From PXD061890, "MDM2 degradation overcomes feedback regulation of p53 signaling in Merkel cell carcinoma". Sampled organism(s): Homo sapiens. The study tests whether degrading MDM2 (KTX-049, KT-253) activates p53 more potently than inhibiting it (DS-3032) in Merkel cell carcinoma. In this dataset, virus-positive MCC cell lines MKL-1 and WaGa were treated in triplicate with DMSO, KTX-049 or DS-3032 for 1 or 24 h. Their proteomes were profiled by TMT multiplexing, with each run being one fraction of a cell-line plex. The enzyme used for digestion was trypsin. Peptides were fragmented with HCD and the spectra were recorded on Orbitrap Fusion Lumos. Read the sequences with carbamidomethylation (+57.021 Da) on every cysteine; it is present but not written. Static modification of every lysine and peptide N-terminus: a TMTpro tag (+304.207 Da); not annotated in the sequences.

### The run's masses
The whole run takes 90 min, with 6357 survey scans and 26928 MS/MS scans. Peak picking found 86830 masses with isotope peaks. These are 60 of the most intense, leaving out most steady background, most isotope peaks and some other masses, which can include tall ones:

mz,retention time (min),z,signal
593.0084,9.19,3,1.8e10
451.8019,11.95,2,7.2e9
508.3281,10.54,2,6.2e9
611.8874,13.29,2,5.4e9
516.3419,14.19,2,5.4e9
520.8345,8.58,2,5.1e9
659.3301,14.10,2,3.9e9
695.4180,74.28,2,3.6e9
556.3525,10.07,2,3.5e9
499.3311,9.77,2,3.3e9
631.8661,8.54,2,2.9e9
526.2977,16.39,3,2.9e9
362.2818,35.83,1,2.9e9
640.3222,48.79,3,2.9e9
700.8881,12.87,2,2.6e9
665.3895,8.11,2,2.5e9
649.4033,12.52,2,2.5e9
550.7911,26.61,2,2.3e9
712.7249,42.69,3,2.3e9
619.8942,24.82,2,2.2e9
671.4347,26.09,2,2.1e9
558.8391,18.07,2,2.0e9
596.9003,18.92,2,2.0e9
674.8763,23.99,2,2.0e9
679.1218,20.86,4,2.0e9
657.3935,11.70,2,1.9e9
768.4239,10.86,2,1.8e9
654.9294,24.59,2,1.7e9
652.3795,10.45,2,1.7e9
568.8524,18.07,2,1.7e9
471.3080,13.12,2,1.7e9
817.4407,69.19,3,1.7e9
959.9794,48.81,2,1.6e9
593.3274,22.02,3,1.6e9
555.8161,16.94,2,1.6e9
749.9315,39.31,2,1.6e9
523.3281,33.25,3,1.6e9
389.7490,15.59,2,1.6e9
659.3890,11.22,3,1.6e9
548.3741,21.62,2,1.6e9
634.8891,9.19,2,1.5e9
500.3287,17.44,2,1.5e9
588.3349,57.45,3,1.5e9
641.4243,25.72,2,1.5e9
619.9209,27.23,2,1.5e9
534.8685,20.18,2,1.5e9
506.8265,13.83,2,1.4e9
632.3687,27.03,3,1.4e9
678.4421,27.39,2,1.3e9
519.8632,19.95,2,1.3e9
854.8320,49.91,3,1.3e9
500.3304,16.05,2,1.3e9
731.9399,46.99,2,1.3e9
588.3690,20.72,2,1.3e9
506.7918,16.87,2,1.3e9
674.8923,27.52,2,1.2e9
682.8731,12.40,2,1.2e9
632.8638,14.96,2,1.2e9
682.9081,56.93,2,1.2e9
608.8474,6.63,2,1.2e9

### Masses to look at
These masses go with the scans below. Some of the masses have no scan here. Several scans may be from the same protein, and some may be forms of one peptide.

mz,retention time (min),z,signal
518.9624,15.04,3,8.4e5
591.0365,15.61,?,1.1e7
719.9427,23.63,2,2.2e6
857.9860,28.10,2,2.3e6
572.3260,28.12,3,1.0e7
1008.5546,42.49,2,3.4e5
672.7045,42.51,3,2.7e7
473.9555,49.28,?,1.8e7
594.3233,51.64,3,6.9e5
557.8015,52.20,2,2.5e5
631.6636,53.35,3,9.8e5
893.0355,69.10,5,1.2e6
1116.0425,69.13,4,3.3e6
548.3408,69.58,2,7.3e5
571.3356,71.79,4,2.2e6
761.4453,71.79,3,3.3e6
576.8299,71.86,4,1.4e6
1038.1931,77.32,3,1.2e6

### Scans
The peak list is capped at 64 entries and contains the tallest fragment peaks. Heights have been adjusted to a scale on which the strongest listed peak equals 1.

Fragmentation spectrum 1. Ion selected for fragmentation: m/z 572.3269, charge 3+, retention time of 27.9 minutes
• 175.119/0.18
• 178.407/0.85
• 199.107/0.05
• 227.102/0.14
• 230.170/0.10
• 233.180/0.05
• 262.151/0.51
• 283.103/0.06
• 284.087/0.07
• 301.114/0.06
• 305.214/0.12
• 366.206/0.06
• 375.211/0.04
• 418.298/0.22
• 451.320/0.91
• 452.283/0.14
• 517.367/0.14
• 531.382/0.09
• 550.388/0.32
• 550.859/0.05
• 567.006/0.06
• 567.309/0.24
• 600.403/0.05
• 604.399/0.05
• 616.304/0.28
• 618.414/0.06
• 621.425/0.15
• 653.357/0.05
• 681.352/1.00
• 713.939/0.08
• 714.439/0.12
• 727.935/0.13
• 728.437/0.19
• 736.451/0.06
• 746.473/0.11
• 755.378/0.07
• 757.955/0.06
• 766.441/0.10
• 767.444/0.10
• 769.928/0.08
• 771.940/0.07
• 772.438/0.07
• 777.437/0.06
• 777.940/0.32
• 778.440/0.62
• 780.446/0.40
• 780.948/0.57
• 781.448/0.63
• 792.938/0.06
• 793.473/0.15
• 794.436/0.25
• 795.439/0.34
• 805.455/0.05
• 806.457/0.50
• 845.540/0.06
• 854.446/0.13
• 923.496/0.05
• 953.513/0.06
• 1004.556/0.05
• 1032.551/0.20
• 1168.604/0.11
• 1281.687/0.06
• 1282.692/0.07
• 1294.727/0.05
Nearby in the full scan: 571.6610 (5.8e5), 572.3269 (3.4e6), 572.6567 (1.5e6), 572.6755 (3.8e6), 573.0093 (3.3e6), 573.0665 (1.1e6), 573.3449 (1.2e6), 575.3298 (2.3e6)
Interpretation: FDNIQGDAVK
Match confidence: high, 99%
Fragment assignments:
• 175.119/0.18 n/a
• 178.407/0.85 n/a
• 199.107/0.05 n/a
• 227.102/0.14 n/a
• 230.170/0.10 n/a
• 233.180/0.05 n/a
• 262.151/0.51 n/a
• 283.103/0.06 n/a
• 284.087/0.07 n/a
• 301.114/0.06 int QGD
• 305.214/0.12 intact tag
• 366.206/0.06 n/a
• 375.211/0.04 n/a
• 418.298/0.22 n/a
• 451.320/0.91 y1
• 452.283/0.14 b1
• 517.367/0.14 n/a
• 531.382/0.09 n/a
• 550.388/0.32 y2
• 550.859/0.05 n/a
• 567.006/0.06 n/a
• 567.309/0.24 b2
• 600.403/0.05 n/a
• 604.399/0.05 y3-NH3
• 616.304/0.28 n/a
• 618.414/0.06 n/a
• 621.425/0.15 y3
• 653.357/0.05 a3
• 681.352/1.00 b3
• 713.939/0.08 n/a
• 714.439/0.12 n/a
• 727.935/0.13 n/a
• 728.437/0.19 n/a
• 736.451/0.06 y4
• 746.473/0.11 n/a
• 755.378/0.07 n/a
• 757.955/0.06 n/a
• 766.441/0.10 a4
• 767.444/0.10 n/a
• 769.928/0.08 n/a
• 771.940/0.07 n/a
• 772.438/0.07 n/a
• 777.437/0.06 n/a
• 777.940/0.32 n/a
• 778.440/0.62 n/a
• 780.446/0.40 n/a
• 780.948/0.57 n/a
• 781.448/0.63 n/a
• 792.938/0.06 n/a
• 793.473/0.15 y5
• 794.436/0.25 b4
• 795.439/0.34 n/a
• 805.455/0.05 n/a
• 806.457/0.50 n/a
• 845.540/0.06 n/a
• 854.446/0.13 n/a
• 923.496/0.05 n/a
• 953.513/0.06 n/a
• 1004.556/0.05 n/a
• 1032.551/0.20 n/a
• 1168.604/0.11 n/a
• 1281.687/0.06 n/a
• 1282.692/0.07 n/a
• 1294.727/0.05 n/a
Likely also present: LLSQVVRPQESR, 3+, precursor 572.67. Ions: 175.119 -> y1, 262.151 -> y2, 531.382 -> b2, 616.304 -> y5, 618.414 -> b3, 746.473 -> b4, 845.540 -> b5

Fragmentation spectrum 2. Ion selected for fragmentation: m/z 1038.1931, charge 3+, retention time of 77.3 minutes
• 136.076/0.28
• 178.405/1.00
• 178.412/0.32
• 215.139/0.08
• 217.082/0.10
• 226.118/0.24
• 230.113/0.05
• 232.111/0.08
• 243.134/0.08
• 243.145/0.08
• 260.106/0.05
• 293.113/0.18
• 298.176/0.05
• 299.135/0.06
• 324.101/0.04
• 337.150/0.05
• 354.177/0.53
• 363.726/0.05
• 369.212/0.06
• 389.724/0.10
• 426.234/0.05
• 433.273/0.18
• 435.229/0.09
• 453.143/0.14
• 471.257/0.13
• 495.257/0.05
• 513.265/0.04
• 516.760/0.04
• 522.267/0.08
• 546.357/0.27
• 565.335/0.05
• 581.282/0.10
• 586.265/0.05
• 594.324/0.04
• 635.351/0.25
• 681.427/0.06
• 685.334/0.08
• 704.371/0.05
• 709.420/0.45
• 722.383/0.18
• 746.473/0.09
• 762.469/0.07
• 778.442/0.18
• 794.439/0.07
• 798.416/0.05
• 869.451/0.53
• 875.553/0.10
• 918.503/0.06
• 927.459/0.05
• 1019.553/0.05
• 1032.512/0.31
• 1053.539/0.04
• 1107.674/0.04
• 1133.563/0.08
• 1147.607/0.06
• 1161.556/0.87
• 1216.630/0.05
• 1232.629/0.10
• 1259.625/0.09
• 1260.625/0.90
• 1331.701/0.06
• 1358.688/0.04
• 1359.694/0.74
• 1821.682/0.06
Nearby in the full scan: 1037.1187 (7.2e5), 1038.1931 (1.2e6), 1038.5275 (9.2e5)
Interpretation: QLYCYEVVPQQPALSPVTQCVLES
Match confidence: fairly high, 90%
Fragment assignments:
• 136.076/0.28 imm Y
• 178.405/1.00 n/a
• 178.412/0.32 n/a
• 215.139/0.08 int LE-CO
• 217.082/0.10 y2-H2O
• 226.118/0.24 int PQ
• 230.113/0.05 int TQ
• 232.111/0.08 int CV-CO
• 243.134/0.08 int LE
• 243.145/0.08 n/a
• 260.106/0.05 int CV
• 293.113/0.18 int YE
• 298.176/0.05 int LSP
• 299.135/0.06 n/a
• 324.101/0.04 int YC
• 337.150/0.05 n/a
• 354.177/0.53 int PQQ
• 363.726/0.05 n/a
• 369.212/0.06 int PALS
• 389.724/0.10 n/a
• 426.234/0.05 int PVTQ
• 433.273/0.18 b1
• 435.229/0.09 n/a
• 453.143/0.14 int CYE
• 471.257/0.13 n/a
• 495.257/0.05 n/a
• 513.265/0.04 n/a
• 516.760/0.04 n/a
• 522.267/0.08 int PQQPA
• 546.357/0.27 b2
• 565.335/0.05 int PALSPV
• 581.282/0.10 n/a
• 586.265/0.05 int PVTQC
• 594.324/0.04 n/a
• 635.351/0.25 int PQQPAL
• 681.427/0.06 a3
• 685.334/0.08 int PVTQCV
• 704.371/0.05 n/a
• 709.420/0.45 b3
• 722.383/0.18 n/a
• 746.473/0.09 n/a
• 762.469/0.07 n/a
• 778.442/0.18 n/a
• 794.439/0.07 n/a
• 798.416/0.05 n/a
• 869.451/0.53 b4
• 875.553/0.10 n/a
• 918.503/0.06 n/a
• 927.459/0.05 n/a
• 1019.553/0.05 n/a
• 1032.512/0.31 b5
• 1053.539/0.04 n/a
• 1107.674/0.04 n/a
• 1133.563/0.08 a6
• 1147.607/0.06 n/a
• 1161.556/0.87 b6
• 1216.630/0.05 n/a
• 1232.629/0.10 y11
• 1259.625/0.09 n/a
• 1260.625/0.90 b7
• 1331.701/0.06 a8
• 1358.688/0.04 n/a
• 1359.694/0.74 b8
• 1821.682/0.06 n/a

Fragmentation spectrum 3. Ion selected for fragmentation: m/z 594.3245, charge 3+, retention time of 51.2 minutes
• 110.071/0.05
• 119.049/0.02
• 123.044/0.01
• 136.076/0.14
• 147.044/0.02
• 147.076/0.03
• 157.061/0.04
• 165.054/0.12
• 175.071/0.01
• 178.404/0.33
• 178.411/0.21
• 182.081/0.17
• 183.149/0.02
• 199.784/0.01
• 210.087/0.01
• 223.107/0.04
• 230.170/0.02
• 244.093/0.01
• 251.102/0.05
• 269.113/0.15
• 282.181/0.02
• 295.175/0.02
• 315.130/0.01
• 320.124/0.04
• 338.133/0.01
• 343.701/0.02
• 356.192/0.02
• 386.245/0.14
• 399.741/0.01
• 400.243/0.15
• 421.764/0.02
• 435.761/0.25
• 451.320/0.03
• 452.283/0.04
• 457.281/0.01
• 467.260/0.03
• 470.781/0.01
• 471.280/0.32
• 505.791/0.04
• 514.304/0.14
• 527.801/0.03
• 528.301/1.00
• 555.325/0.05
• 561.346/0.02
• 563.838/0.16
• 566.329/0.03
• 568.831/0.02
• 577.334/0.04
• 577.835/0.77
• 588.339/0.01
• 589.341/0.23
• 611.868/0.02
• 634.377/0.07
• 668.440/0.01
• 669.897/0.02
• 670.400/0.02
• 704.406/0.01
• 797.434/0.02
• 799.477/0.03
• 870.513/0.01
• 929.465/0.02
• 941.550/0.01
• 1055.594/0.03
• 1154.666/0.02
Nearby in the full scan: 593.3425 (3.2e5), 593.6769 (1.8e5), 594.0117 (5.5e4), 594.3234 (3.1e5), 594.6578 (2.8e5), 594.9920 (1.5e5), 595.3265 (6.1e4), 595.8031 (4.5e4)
Interpretation: FHPLAANVLASSSY
Match confidence: high, 99%
Fragment assignments:
• 110.071/0.05 imm H
• 119.049/0.02 n/a
• 123.044/0.01 n/a
• 136.076/0.14 imm Y
• 147.044/0.02 n/a
• 147.076/0.03 int SS-CO
• 157.061/0.04 int SS-H2O
• 165.054/0.12 n/a
• 175.071/0.01 int SS
• 178.404/0.33 n/a
• 178.411/0.21 n/a
• 182.081/0.17 y1
• 183.149/0.02 n/a
• 199.784/0.01 n/a
• 210.087/0.01 n/a
• 223.107/0.04 n/a
• 230.170/0.02 n/a
• 244.093/0.01 n/a
• 251.102/0.05 y2-H2O
• 269.113/0.15 y2
• 282.181/0.02 int PLA
• 295.175/0.02 b2++
• 315.130/0.01 n/a
• 320.124/0.04 n/a
• 338.133/0.01 y3-H2O
• 343.701/0.02 b3++
• 356.192/0.02 int AANV
• 386.245/0.14 n/a
• 399.741/0.01 n/a
• 400.243/0.15 b4++
• 421.764/0.02 n/a
• 435.761/0.25 b5++
• 451.320/0.03 n/a
• 452.283/0.04 b1
• 457.281/0.01 n/a
• 467.260/0.03 int PLAAN
• 470.781/0.01 n/a
• 471.280/0.32 b6++
• 505.791/0.04 n/a
• 514.304/0.14 n/a
• 527.801/0.03 n/a
• 528.301/1.00 b7++
• 555.325/0.05 n/a
• 561.346/0.02 a2
• 563.838/0.16 n/a
• 566.329/0.03 int PLAANV
• 568.831/0.02 b8-H2O++
• 577.334/0.04 n/a
• 577.835/0.77 b8++
• 588.339/0.01 n/a
• 589.341/0.23 b2
• 611.868/0.02 n/a
• 634.377/0.07 b9++
• 668.440/0.01 n/a
• 669.897/0.02 b10++
• 670.400/0.02 b10++ M+1
• 704.406/0.01 b11-H2O++
• 797.434/0.02 n/a
• 799.477/0.03 b4
• 870.513/0.01 b5
• 929.465/0.02 n/a
• 941.550/0.01 b6
• 1055.594/0.03 b7
• 1154.666/0.02 b8

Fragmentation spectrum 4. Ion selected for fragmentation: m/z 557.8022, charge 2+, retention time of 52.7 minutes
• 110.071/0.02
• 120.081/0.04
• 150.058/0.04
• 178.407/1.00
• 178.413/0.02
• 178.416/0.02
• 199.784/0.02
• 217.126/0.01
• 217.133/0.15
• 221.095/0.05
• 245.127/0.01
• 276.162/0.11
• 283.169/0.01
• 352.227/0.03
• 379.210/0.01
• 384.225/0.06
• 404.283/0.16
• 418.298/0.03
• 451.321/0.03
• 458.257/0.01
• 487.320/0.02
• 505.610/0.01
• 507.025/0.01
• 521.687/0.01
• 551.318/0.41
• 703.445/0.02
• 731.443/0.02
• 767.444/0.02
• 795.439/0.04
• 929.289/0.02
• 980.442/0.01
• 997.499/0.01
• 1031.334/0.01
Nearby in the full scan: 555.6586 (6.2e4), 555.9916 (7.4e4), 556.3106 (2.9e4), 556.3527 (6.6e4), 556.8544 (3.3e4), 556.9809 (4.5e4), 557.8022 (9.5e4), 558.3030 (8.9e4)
Interpretation: VM(ox)PFVAM
Match confidence: high, 99%
Fragment assignments:
• 110.071/0.02 n/a
• 120.081/0.04 imm F
• 150.058/0.04 y1
• 178.407/1.00 n/a
• 178.413/0.02 n/a
• 178.416/0.02 n/a
• 199.784/0.02 n/a
• 217.126/0.01 n/a
• 217.133/0.15 n/a
• 221.095/0.05 y2
• 245.127/0.01 n/a
• 276.162/0.11 n/a
• 283.169/0.01 n/a
• 352.227/0.03 n/a
• 379.210/0.01 n/a
• 384.225/0.06 n/a
• 404.283/0.16 b1
• 418.298/0.03 n/a
• 451.321/0.03 n/a
• 458.257/0.01 n/a
• 487.320/0.02 b2-CH4SO
• 505.610/0.01 n/a
• 507.025/0.01 n/a
• 521.687/0.01 n/a
• 551.318/0.41 b2
• 703.445/0.02 n/a
• 731.443/0.02 b4-CH4SO
• 767.444/0.02 a4
• 795.439/0.04 b4
• 929.289/0.02 n/a
• 980.442/0.01 n/a
• 997.499/0.01 n/a
• 1031.334/0.01 n/a

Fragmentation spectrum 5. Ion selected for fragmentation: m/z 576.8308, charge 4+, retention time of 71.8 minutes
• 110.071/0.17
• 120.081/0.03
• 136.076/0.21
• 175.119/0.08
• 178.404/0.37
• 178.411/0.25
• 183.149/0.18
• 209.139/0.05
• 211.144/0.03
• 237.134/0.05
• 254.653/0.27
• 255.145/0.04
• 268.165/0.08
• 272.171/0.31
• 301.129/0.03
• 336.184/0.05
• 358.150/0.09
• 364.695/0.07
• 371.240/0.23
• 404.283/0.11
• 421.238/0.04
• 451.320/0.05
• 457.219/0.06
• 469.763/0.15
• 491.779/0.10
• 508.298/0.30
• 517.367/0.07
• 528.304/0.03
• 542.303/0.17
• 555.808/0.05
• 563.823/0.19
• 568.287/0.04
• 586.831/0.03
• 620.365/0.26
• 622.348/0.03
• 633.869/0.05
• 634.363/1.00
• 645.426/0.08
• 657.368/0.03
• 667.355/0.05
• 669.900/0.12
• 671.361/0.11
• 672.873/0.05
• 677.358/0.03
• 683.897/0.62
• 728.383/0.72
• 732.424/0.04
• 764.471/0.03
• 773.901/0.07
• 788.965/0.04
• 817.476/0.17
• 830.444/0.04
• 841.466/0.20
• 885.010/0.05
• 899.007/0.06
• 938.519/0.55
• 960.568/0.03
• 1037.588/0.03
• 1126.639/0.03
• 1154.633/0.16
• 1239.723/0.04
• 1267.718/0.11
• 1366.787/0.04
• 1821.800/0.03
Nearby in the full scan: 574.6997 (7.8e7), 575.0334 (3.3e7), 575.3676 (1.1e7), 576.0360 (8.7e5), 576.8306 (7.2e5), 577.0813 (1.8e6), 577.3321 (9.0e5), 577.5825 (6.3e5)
Interpretation: not identified

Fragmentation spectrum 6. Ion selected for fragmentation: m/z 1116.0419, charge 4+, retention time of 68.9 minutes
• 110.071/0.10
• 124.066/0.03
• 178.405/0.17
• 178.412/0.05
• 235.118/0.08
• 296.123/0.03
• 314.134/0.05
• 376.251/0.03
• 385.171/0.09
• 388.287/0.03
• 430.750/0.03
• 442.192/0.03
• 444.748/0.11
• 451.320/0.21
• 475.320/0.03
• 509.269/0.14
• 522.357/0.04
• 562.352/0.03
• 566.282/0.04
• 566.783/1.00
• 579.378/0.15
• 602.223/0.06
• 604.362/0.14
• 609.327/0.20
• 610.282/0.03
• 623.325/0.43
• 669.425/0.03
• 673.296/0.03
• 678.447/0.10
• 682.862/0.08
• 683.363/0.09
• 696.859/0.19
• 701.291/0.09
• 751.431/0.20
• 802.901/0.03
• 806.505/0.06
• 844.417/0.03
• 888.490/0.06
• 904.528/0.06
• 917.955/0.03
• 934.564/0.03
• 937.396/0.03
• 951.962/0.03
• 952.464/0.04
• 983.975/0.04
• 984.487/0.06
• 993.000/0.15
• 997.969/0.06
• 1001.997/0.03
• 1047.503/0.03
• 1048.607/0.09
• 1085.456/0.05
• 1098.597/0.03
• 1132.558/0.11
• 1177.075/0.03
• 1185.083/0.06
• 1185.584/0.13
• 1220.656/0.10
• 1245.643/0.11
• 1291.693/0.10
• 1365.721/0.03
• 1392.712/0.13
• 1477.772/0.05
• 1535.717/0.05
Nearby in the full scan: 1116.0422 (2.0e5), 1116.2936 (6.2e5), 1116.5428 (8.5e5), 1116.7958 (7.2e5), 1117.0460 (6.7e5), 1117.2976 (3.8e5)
Interpretation: AVEFHEDLFPDTAGCVPATDPHSWWAGDNQQVQK
Match confidence: high, 99%
Fragment assignments:
• 110.071/0.10 imm H
• 124.066/0.03 n/a
• 178.405/0.17 n/a
• 178.412/0.05 n/a
• 235.118/0.08 int PH
• 296.123/0.03 int PDT-H2O
• 314.134/0.05 int PDT
• 376.251/0.03 b1
• 385.171/0.09 int PDTA
• 388.287/0.03 n/a
• 430.750/0.03 n/a
• 442.192/0.03 int PDTAG
• 444.748/0.11 b5++
• 451.320/0.21 y1
• 475.320/0.03 b2
• 509.269/0.14 b6++
• 522.357/0.04 n/a
• 562.352/0.03 y2-NH3
• 566.282/0.04 n/a
• 566.783/1.00 b7++
• 579.378/0.15 y2
• 602.223/0.06 int PDTAGC
• 604.362/0.14 b3
• 609.327/0.20 n/a
• 610.282/0.03 n/a
• 623.325/0.43 b8++
• 669.425/0.03 n/a
• 673.296/0.03 n/a
• 678.447/0.10 y3
• 682.862/0.08 n/a
• 683.363/0.09 n/a
• 696.859/0.19 b9++
• 701.291/0.09 n/a
• 751.431/0.20 b4
• 802.901/0.03 b11++
• 806.505/0.06 y4
• 844.417/0.03 b12-H2O++
• 888.490/0.06 b5
• 904.528/0.06 n/a
• 917.955/0.03 n/a
• 934.564/0.03 y5
• 937.396/0.03 n/a
• 951.962/0.03 n/a
• 952.464/0.04 n/a
• 983.975/0.04 n/a
• 984.487/0.06 y14-NH3++
• 993.000/0.15 y14++
• 997.969/0.06 n/a
• 1001.997/0.03 n/a
• 1047.503/0.03 n/a
• 1048.607/0.09 y6
• 1085.456/0.05 n/a
• 1098.597/0.03 n/a
• 1132.558/0.11 b7
• 1177.075/0.03 n/a
• 1185.083/0.06 y18++
• 1185.584/0.13 y18++ M+1
• 1220.656/0.10 y8
• 1245.643/0.11 b8
• 1291.693/0.10 y9
• 1365.721/0.03 n/a
• 1392.712/0.13 b9
• 1477.772/0.05 y10
• 1535.717/0.05 n/a

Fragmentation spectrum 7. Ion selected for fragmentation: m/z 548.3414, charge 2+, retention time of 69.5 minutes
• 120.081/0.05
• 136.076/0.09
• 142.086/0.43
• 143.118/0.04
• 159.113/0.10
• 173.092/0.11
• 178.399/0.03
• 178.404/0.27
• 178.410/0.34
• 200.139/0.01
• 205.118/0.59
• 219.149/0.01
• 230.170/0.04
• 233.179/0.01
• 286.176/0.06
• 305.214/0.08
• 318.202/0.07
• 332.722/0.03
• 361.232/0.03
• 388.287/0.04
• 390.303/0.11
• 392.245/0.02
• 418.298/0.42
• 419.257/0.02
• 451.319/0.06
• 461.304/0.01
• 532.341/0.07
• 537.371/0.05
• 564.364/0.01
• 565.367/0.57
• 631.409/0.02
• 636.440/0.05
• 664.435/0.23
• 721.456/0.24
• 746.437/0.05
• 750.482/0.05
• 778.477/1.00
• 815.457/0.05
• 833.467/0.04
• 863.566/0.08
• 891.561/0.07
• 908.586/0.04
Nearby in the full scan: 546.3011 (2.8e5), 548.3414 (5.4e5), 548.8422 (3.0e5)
Interpretation: IFVGGLSV
Match confidence: high, 99%
Fragment assignments:
• 120.081/0.05 imm F
• 136.076/0.09 n/a
• 142.086/0.43 n/a
• 143.118/0.04 n/a
• 159.113/0.10 n/a
• 173.092/0.11 n/a
• 178.399/0.03 n/a
• 178.404/0.27 n/a
• 178.410/0.34 n/a
• 200.139/0.01 n/a
• 205.118/0.59 y2
• 219.149/0.01 n/a
• 230.170/0.04 n/a
• 233.179/0.01 n/a
• 286.176/0.06 n/a
• 305.214/0.08 intact tag
• 318.202/0.07 y3
• 332.722/0.03 n/a
• 361.232/0.03 n/a
• 388.287/0.04 n/a
• 390.303/0.11 a1
• 392.245/0.02 n/a
• 418.298/0.42 b1
• 419.257/0.02 n/a
• 451.319/0.06 n/a
• 461.304/0.01 n/a
• 532.341/0.07 n/a
• 537.371/0.05 a2
• 564.364/0.01 n/a
• 565.367/0.57 b2
• 631.409/0.02 n/a
• 636.440/0.05 a3
• 664.435/0.23 b3
• 721.456/0.24 b4
• 746.437/0.05 n/a
• 750.482/0.05 a5
• 778.477/1.00 b5
• 815.457/0.05 n/a
• 833.467/0.04 n/a
• 863.566/0.08 a6
• 891.561/0.07 b6
• 908.586/0.04 n/a

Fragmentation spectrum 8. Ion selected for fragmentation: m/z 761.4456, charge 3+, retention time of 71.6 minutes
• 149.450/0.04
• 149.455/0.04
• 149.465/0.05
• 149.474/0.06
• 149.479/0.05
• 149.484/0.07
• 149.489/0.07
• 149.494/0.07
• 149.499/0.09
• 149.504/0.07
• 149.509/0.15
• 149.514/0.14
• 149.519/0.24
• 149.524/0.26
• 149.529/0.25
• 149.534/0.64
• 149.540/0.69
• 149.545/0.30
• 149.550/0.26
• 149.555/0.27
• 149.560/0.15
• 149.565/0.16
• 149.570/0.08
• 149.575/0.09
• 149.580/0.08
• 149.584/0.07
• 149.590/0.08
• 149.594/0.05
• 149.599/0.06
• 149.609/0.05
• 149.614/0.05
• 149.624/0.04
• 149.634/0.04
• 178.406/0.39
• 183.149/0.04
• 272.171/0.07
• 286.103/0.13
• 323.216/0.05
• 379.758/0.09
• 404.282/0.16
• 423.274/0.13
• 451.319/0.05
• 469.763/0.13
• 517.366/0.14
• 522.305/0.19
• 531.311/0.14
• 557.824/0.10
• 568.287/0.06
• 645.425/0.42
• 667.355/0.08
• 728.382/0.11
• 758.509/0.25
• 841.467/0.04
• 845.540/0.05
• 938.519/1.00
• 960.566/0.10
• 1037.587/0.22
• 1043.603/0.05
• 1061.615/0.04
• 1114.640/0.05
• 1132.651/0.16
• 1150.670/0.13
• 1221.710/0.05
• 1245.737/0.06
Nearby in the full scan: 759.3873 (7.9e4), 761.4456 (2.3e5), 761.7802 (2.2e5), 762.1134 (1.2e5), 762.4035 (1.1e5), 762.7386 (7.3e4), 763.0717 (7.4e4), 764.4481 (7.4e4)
Interpretation: VLQLSDTAIVPIGYHVPR
Match confidence: high, 99%
Fragment assignments:
• 149.450/0.04 n/a
• 149.455/0.04 n/a
• 149.465/0.05 n/a
• 149.474/0.06 n/a
• 149.479/0.05 n/a
• 149.484/0.07 n/a
• 149.489/0.07 n/a
• 149.494/0.07 n/a
• 149.499/0.09 n/a
• 149.504/0.07 n/a
• 149.509/0.15 n/a
• 149.514/0.14 n/a
• 149.519/0.24 n/a
• 149.524/0.26 n/a
• 149.529/0.25 n/a
• 149.534/0.64 n/a
• 149.540/0.69 n/a
• 149.545/0.30 n/a
• 149.550/0.26 n/a
• 149.555/0.27 n/a
• 149.560/0.15 n/a
• 149.565/0.16 n/a
• 149.570/0.08 n/a
• 149.575/0.09 n/a
• 149.580/0.08 n/a
• 149.584/0.07 n/a
• 149.590/0.08 n/a
• 149.594/0.05 n/a
• 149.599/0.06 n/a
• 149.609/0.05 n/a
• 149.614/0.05 n/a
• 149.624/0.04 n/a
• 149.634/0.04 n/a
• 178.406/0.39 n/a
• 183.149/0.04 n/a
• 272.171/0.07 y2
• 286.103/0.13 n/a
• 323.216/0.05 n/a
• 379.758/0.09 n/a
• 404.282/0.16 b1
• 423.274/0.13 n/a
• 451.319/0.05 n/a
• 469.763/0.13 y8++
• 517.366/0.14 b2
• 522.305/0.19 n/a
• 531.311/0.14 n/a
• 557.824/0.10 n/a
• 568.287/0.06 int PIGYH
• 645.425/0.42 b3
• 667.355/0.08 int PIGYHV
• 728.382/0.11 y6
• 758.509/0.25 b4
• 841.467/0.04 y7
• 845.540/0.05 b5
• 938.519/1.00 y8
• 960.566/0.10 b6
• 1037.587/0.22 y9
• 1043.603/0.05 b7-H2O
• 1061.615/0.04 b7
• 1114.640/0.05 b8-H2O
• 1132.651/0.16 b8
• 1150.670/0.13 y10
• 1221.710/0.05 y11
• 1245.737/0.06 b9

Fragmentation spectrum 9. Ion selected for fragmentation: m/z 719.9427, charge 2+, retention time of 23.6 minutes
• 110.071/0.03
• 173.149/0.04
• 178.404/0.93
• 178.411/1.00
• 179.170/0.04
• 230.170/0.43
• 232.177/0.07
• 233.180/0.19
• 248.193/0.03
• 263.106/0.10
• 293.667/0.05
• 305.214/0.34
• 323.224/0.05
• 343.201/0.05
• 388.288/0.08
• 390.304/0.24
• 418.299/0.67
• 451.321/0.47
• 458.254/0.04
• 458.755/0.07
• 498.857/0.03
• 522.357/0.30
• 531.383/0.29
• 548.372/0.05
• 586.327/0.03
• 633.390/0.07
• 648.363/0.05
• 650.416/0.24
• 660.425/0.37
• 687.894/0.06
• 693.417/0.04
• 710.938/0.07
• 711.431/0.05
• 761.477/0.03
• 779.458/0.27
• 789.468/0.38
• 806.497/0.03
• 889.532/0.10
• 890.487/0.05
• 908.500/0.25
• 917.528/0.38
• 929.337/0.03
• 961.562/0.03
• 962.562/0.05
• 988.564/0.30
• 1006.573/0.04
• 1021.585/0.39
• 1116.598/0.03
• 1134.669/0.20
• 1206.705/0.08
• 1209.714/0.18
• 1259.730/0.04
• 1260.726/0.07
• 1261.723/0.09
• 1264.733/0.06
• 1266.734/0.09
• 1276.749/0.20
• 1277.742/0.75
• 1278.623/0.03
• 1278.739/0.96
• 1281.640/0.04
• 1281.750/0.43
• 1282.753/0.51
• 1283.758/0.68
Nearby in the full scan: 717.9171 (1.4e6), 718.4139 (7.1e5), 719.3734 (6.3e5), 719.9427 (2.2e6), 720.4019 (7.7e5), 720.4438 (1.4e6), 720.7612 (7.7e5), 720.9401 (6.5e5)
Interpretation: LLEEQAK
Match confidence: medium, 70%
Other candidates: LIEEQAK (very low, 25%)
Mass alone cannot separate the I and L versions.
Fragment assignments for the first candidate:
• 110.071/0.03 n/a
• 173.149/0.04 n/a
• 178.404/0.93 n/a
• 178.411/1.00 n/a
• 179.170/0.04 n/a
• 230.170/0.43 n/a
• 232.177/0.07 n/a
• 233.180/0.19 n/a
• 248.193/0.03 n/a
• 263.106/0.10 n/a
• 293.667/0.05 n/a
• 305.214/0.34 intact tag
• 323.224/0.05 n/a
• 343.201/0.05 n/a
• 388.288/0.08 n/a
• 390.304/0.24 a1
• 418.299/0.67 b1
• 451.321/0.47 y1
• 458.254/0.04 n/a
• 458.755/0.07 n/a
• 498.857/0.03 n/a
• 522.357/0.30 y2
• 531.383/0.29 b2
• 548.372/0.05 n/a
• 586.327/0.03 n/a
• 633.390/0.07 y3-NH3
• 648.363/0.05 n/a
• 650.416/0.24 y3
• 660.425/0.37 b3
• 687.894/0.06 n/a
• 693.417/0.04 n/a
• 710.938/0.07 p-H2O++
• 711.431/0.05 p-NH3++
• 761.477/0.03 a4
• 779.458/0.27 y4
• 789.468/0.38 b4
• 806.497/0.03 n/a
• 889.532/0.10 a5
• 890.487/0.05 y5-H2O
• 908.500/0.25 y5
• 917.528/0.38 b5
• 929.337/0.03 n/a
• 961.562/0.03 n/a
• 962.562/0.05 n/a
• 988.564/0.30 b6
• 1006.573/0.04 n/a
• 1021.585/0.39 y6
• 1116.598/0.03 n/a
• 1134.669/0.20 n/a
• 1206.705/0.08 n/a
• 1209.714/0.18 n/a
• 1259.730/0.04 n/a
• 1260.726/0.07 n/a
• 1261.723/0.09 n/a
• 1264.733/0.06 n/a
• 1266.734/0.09 n/a
• 1276.749/0.20 n/a
• 1277.742/0.75 n/a
• 1278.623/0.03 n/a
• 1278.739/0.96 n/a
• 1281.640/0.04 n/a
• 1281.750/0.43 n/a
• 1282.753/0.51 n/a
• 1283.758/0.68 n/a

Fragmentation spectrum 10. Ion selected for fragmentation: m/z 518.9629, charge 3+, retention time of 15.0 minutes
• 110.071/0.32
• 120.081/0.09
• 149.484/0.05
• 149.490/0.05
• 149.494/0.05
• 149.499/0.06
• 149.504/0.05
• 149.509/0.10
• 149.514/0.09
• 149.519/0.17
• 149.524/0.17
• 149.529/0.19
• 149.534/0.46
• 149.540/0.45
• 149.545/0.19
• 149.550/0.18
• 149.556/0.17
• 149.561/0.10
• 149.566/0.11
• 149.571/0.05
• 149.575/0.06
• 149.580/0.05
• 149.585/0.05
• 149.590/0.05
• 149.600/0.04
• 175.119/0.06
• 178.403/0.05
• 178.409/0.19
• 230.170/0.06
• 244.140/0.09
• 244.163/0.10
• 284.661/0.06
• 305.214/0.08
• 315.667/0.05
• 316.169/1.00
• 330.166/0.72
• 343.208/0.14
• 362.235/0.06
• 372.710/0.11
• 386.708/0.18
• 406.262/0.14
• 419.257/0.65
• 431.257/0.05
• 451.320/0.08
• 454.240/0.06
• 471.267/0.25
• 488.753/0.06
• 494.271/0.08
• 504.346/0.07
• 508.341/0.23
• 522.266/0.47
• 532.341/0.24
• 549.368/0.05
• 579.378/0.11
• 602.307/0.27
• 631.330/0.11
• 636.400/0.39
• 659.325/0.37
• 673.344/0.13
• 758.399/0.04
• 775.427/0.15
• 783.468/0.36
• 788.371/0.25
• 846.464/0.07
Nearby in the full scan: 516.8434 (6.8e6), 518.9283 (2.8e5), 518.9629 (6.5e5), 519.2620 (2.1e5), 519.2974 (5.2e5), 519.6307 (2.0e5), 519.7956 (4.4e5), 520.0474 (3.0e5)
Interpretation: GCHLFGAGK
Match confidence: high, 99%
Fragment assignments:
• 110.071/0.32 imm H
• 120.081/0.09 imm F
• 149.484/0.05 n/a
• 149.490/0.05 n/a
• 149.494/0.05 n/a
• 149.499/0.06 n/a
• 149.504/0.05 n/a
• 149.509/0.10 n/a
• 149.514/0.09 n/a
• 149.519/0.17 n/a
• 149.524/0.17 n/a
• 149.529/0.19 n/a
• 149.534/0.46 n/a
• 149.540/0.45 n/a
• 149.545/0.19 n/a
• 149.550/0.18 n/a
• 149.556/0.17 n/a
• 149.561/0.10 n/a
• 149.566/0.11 n/a
• 149.571/0.05 n/a
• 149.575/0.06 n/a
• 149.580/0.05 n/a
• 149.585/0.05 n/a
• 149.590/0.05 n/a
• 149.600/0.04 n/a
• 175.119/0.06 n/a
• 178.403/0.05 n/a
• 178.409/0.19 n/a
• 230.170/0.06 n/a
• 244.140/0.09 n/a
• 244.163/0.10 n/a
• 284.661/0.06 n/a
• 305.214/0.08 intact tag
• 315.667/0.05 n/a
• 316.169/1.00 n/a
• 330.166/0.72 b3++
• 343.208/0.14 n/a
• 362.235/0.06 b1
• 372.710/0.11 n/a
• 386.708/0.18 b4++
• 406.262/0.14 n/a
• 419.257/0.65 n/a
• 431.257/0.05 n/a
• 451.320/0.08 y1
• 454.240/0.06 n/a
• 471.267/0.25 n/a
• 488.753/0.06 b6++
• 494.271/0.08 a2
• 504.346/0.07 n/a
• 508.341/0.23 y2
• 522.266/0.47 b2
• 532.341/0.24 n/a
• 549.368/0.05 n/a
• 579.378/0.11 y3
• 602.307/0.27 n/a
• 631.330/0.11 a3
• 636.400/0.39 y4
• 659.325/0.37 b3
• 673.344/0.13 n/a
• 758.399/0.04 n/a
• 775.427/0.15 n/a
• 783.468/0.36 y5
• 788.371/0.25 n/a
• 846.464/0.07 n/a

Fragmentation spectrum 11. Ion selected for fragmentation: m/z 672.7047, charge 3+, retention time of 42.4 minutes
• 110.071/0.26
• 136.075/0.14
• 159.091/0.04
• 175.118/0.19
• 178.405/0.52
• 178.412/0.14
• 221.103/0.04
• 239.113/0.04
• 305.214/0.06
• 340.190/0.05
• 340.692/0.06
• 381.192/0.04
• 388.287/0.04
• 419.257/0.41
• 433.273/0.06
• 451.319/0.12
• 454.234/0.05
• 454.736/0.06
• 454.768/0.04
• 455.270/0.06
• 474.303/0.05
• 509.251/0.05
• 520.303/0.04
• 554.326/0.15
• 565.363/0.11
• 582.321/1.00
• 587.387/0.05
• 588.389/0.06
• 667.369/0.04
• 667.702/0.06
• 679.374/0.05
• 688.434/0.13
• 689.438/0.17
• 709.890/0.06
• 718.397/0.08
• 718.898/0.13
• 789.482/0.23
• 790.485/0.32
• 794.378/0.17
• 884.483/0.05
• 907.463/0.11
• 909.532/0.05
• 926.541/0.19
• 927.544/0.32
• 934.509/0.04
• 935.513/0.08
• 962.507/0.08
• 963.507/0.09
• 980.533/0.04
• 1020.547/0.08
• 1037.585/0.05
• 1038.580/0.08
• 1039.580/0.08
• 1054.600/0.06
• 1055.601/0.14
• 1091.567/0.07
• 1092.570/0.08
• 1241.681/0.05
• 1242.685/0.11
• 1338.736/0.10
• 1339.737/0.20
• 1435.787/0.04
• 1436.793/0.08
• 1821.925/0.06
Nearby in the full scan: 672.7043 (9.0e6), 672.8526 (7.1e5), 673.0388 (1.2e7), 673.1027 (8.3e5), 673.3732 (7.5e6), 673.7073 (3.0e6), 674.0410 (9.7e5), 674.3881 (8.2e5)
Interpretation: NYPPWQHTTLSVLR
Match confidence: high, 99%
Fragment assignments:
• 110.071/0.26 imm H
• 136.075/0.14 imm Y
• 159.091/0.04 imm W
• 175.118/0.19 y1
• 178.405/0.52 n/a
• 178.412/0.14 n/a
• 221.103/0.04 int HT-H2O
• 239.113/0.04 int HT
• 305.214/0.06 intact tag
• 340.190/0.05 n/a
• 340.692/0.06 n/a
• 381.192/0.04 int PPW
• 388.287/0.04 n/a
• 419.257/0.41 b1
• 433.273/0.06 n/a
• 451.319/0.12 n/a
• 454.234/0.05 n/a
• 454.736/0.06 n/a
• 454.768/0.04 y8-H2O++
• 455.270/0.06 n/a
• 474.303/0.05 y4
• 509.251/0.05 int PPWQ
• 520.303/0.04 n/a
• 554.326/0.15 a2
• 565.363/0.11 n/a
• 582.321/1.00 b2
• 587.387/0.05 y5
• 588.389/0.06 n/a
• 667.369/0.04 n/a
• 667.702/0.06 n/a
• 679.374/0.05 b3
• 688.434/0.13 y6
• 689.438/0.17 n/a
• 709.890/0.06 n/a
• 718.397/0.08 n/a
• 718.898/0.13 n/a
• 789.482/0.23 y7
• 790.485/0.32 n/a
• 794.378/0.17 n/a
• 884.483/0.05 n/a
• 907.463/0.11 n/a
• 909.532/0.05 n/a
• 926.541/0.19 y8
• 927.544/0.32 n/a
• 934.509/0.04 a5
• 935.513/0.08 n/a
• 962.507/0.08 b5
• 963.507/0.09 b5 M+1
• 980.533/0.04 n/a
• 1020.547/0.08 n/a
• 1037.585/0.05 n/a
• 1038.580/0.08 n/a
• 1039.580/0.08 n/a
• 1054.600/0.06 y9
• 1055.601/0.14 n/a
• 1091.567/0.07 n/a
• 1092.570/0.08 n/a
• 1241.681/0.05 n/a
• 1242.685/0.11 n/a
• 1338.736/0.10 n/a
• 1339.737/0.20 n/a
• 1435.787/0.04 n/a
• 1436.793/0.08 n/a
• 1821.925/0.06 n/a

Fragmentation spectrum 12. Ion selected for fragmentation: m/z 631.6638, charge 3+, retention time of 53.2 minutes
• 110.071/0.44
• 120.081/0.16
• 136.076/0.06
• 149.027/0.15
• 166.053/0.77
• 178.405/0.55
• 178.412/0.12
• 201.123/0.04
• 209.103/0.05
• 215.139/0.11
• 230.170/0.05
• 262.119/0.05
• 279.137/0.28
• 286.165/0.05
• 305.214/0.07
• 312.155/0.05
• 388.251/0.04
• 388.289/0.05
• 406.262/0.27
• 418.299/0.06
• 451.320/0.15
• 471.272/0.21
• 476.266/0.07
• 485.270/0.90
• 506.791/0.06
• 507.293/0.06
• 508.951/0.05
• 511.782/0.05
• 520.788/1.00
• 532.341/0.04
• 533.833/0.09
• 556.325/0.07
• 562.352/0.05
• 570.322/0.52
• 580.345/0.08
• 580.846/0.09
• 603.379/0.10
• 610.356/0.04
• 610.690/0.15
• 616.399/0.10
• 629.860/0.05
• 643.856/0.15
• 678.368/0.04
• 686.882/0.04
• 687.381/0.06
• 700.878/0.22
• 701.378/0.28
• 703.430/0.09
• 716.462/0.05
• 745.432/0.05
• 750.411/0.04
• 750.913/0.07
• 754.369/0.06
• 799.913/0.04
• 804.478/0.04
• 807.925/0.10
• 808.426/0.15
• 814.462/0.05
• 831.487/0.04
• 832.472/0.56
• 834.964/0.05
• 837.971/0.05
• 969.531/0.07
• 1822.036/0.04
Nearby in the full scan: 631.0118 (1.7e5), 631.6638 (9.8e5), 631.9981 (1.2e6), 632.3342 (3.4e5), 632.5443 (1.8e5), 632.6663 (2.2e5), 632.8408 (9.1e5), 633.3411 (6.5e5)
Interpretation: TPISEHAVFNVDLM(ox)
Match confidence: high, 99%
Fragment assignments:
• 110.071/0.44 imm H
• 120.081/0.16 imm F
• 136.076/0.06 n/a
• 149.027/0.15 n/a
• 166.053/0.77 y1
• 178.405/0.55 n/a
• 178.412/0.12 n/a
• 201.123/0.04 int IS
• 209.103/0.05 int HA
• 215.139/0.11 y2-CH4SO
• 230.170/0.05 n/a
• 262.119/0.05 int FN
• 279.137/0.28 y2
• 286.165/0.05 n/a
• 305.214/0.07 intact tag
• 312.155/0.05 n/a
• 388.251/0.04 n/a
• 388.289/0.05 n/a
• 406.262/0.27 b1
• 418.299/0.06 n/a
• 451.320/0.15 n/a
• 471.272/0.21 n/a
• 476.266/0.07 b6-H2O++
• 485.270/0.90 b6++
• 506.791/0.06 n/a
• 507.293/0.06 n/a
• 508.951/0.05 n/a
• 511.782/0.05 b7-H2O++
• 520.788/1.00 b7++
• 532.341/0.04 n/a
• 533.833/0.09 n/a
• 556.325/0.07 n/a
• 562.352/0.05 n/a
• 570.322/0.52 b8++
• 580.345/0.08 n/a
• 580.846/0.09 n/a
• 603.379/0.10 n/a
• 610.356/0.04 n/a
• 610.690/0.15 n/a
• 616.399/0.10 b3
• 629.860/0.05 n/a
• 643.856/0.15 b9++
• 678.368/0.04 n/a
• 686.882/0.04 n/a
• 687.381/0.06 n/a
• 700.878/0.22 b10++
• 701.378/0.28 b10++ M+1
• 703.430/0.09 b4
• 716.462/0.05 n/a
• 745.432/0.05 n/a
• 750.411/0.04 b11++
• 750.913/0.07 b11++ M+1
• 754.369/0.06 n/a
• 799.913/0.04 n/a
• 804.478/0.04 a5
• 807.925/0.10 b12++
• 808.426/0.15 b12++ M+1
• 814.462/0.05 b5-H2O
• 831.487/0.04 n/a
• 832.472/0.56 b5
• 834.964/0.05 n/a
• 837.971/0.05 n/a
• 969.531/0.07 b6
• 1822.036/0.04 n/a

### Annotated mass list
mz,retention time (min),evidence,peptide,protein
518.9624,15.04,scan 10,GCHLFGAGK,CIT
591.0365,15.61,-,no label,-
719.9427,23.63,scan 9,LLEEQAK (I or L uncertain),CIT (or a close relative)
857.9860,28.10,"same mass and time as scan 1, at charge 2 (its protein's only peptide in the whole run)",FDNIQGDAVK,TRAPPC12 (rests on one peptide)
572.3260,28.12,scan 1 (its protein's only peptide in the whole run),FDNIQGDAVK,TRAPPC12 (rests on one peptide)
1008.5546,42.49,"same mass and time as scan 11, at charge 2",NYPPWQHTTLSVLR,LARS1
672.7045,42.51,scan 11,NYPPWQHTTLSVLR,LARS1
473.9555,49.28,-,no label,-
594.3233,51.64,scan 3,FHPLAANVLASSSY,CORO7
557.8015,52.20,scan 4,VM(ox)PFVAM,LARS1
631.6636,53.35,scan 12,TPISEHAVFNVDLM(ox),LARS1
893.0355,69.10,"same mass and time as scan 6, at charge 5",AVEFHEDLFPDTAGCVPATDPHSWWAGDNQQVQK,CORO7
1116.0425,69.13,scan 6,AVEFHEDLFPDTAGCVPATDPHSWWAGDNQQVQK,CORO7
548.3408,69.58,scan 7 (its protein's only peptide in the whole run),IFVGGLSV,MSI1 (rests on one peptide)
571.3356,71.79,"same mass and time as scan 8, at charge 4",VLQLSDTAIVPIGYHVPR,CORO7
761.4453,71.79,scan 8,VLQLSDTAIVPIGYHVPR,CORO7
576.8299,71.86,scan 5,no label,-
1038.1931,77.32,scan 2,QLYCYEVVPQQPALSPVTQCVLES,CORO7

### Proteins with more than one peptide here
- Scans 2, 3, 6 and 8: 4 peptides of Coronin-7 (CORO7, P57737). These scans cover residues 284-307, 330-347, 349-382 and 602-615 of its 925 residues.
- Scans 4, 11 and 12: 3 peptides of Leucine--tRNA ligase, cytoplasmic (LARS1, Q9P2J5). These scans cover residues 943-956, 989-995 and 1139-1152 of its 1176 residues.
- Scans 9 and 10: 2 peptides of Citron Rho-interacting kinase (CIT, O14578). These scans cover residues 1152-1158 and 1687-1695 of its 2027 residues. 1 of the peptides could also come from a close relative.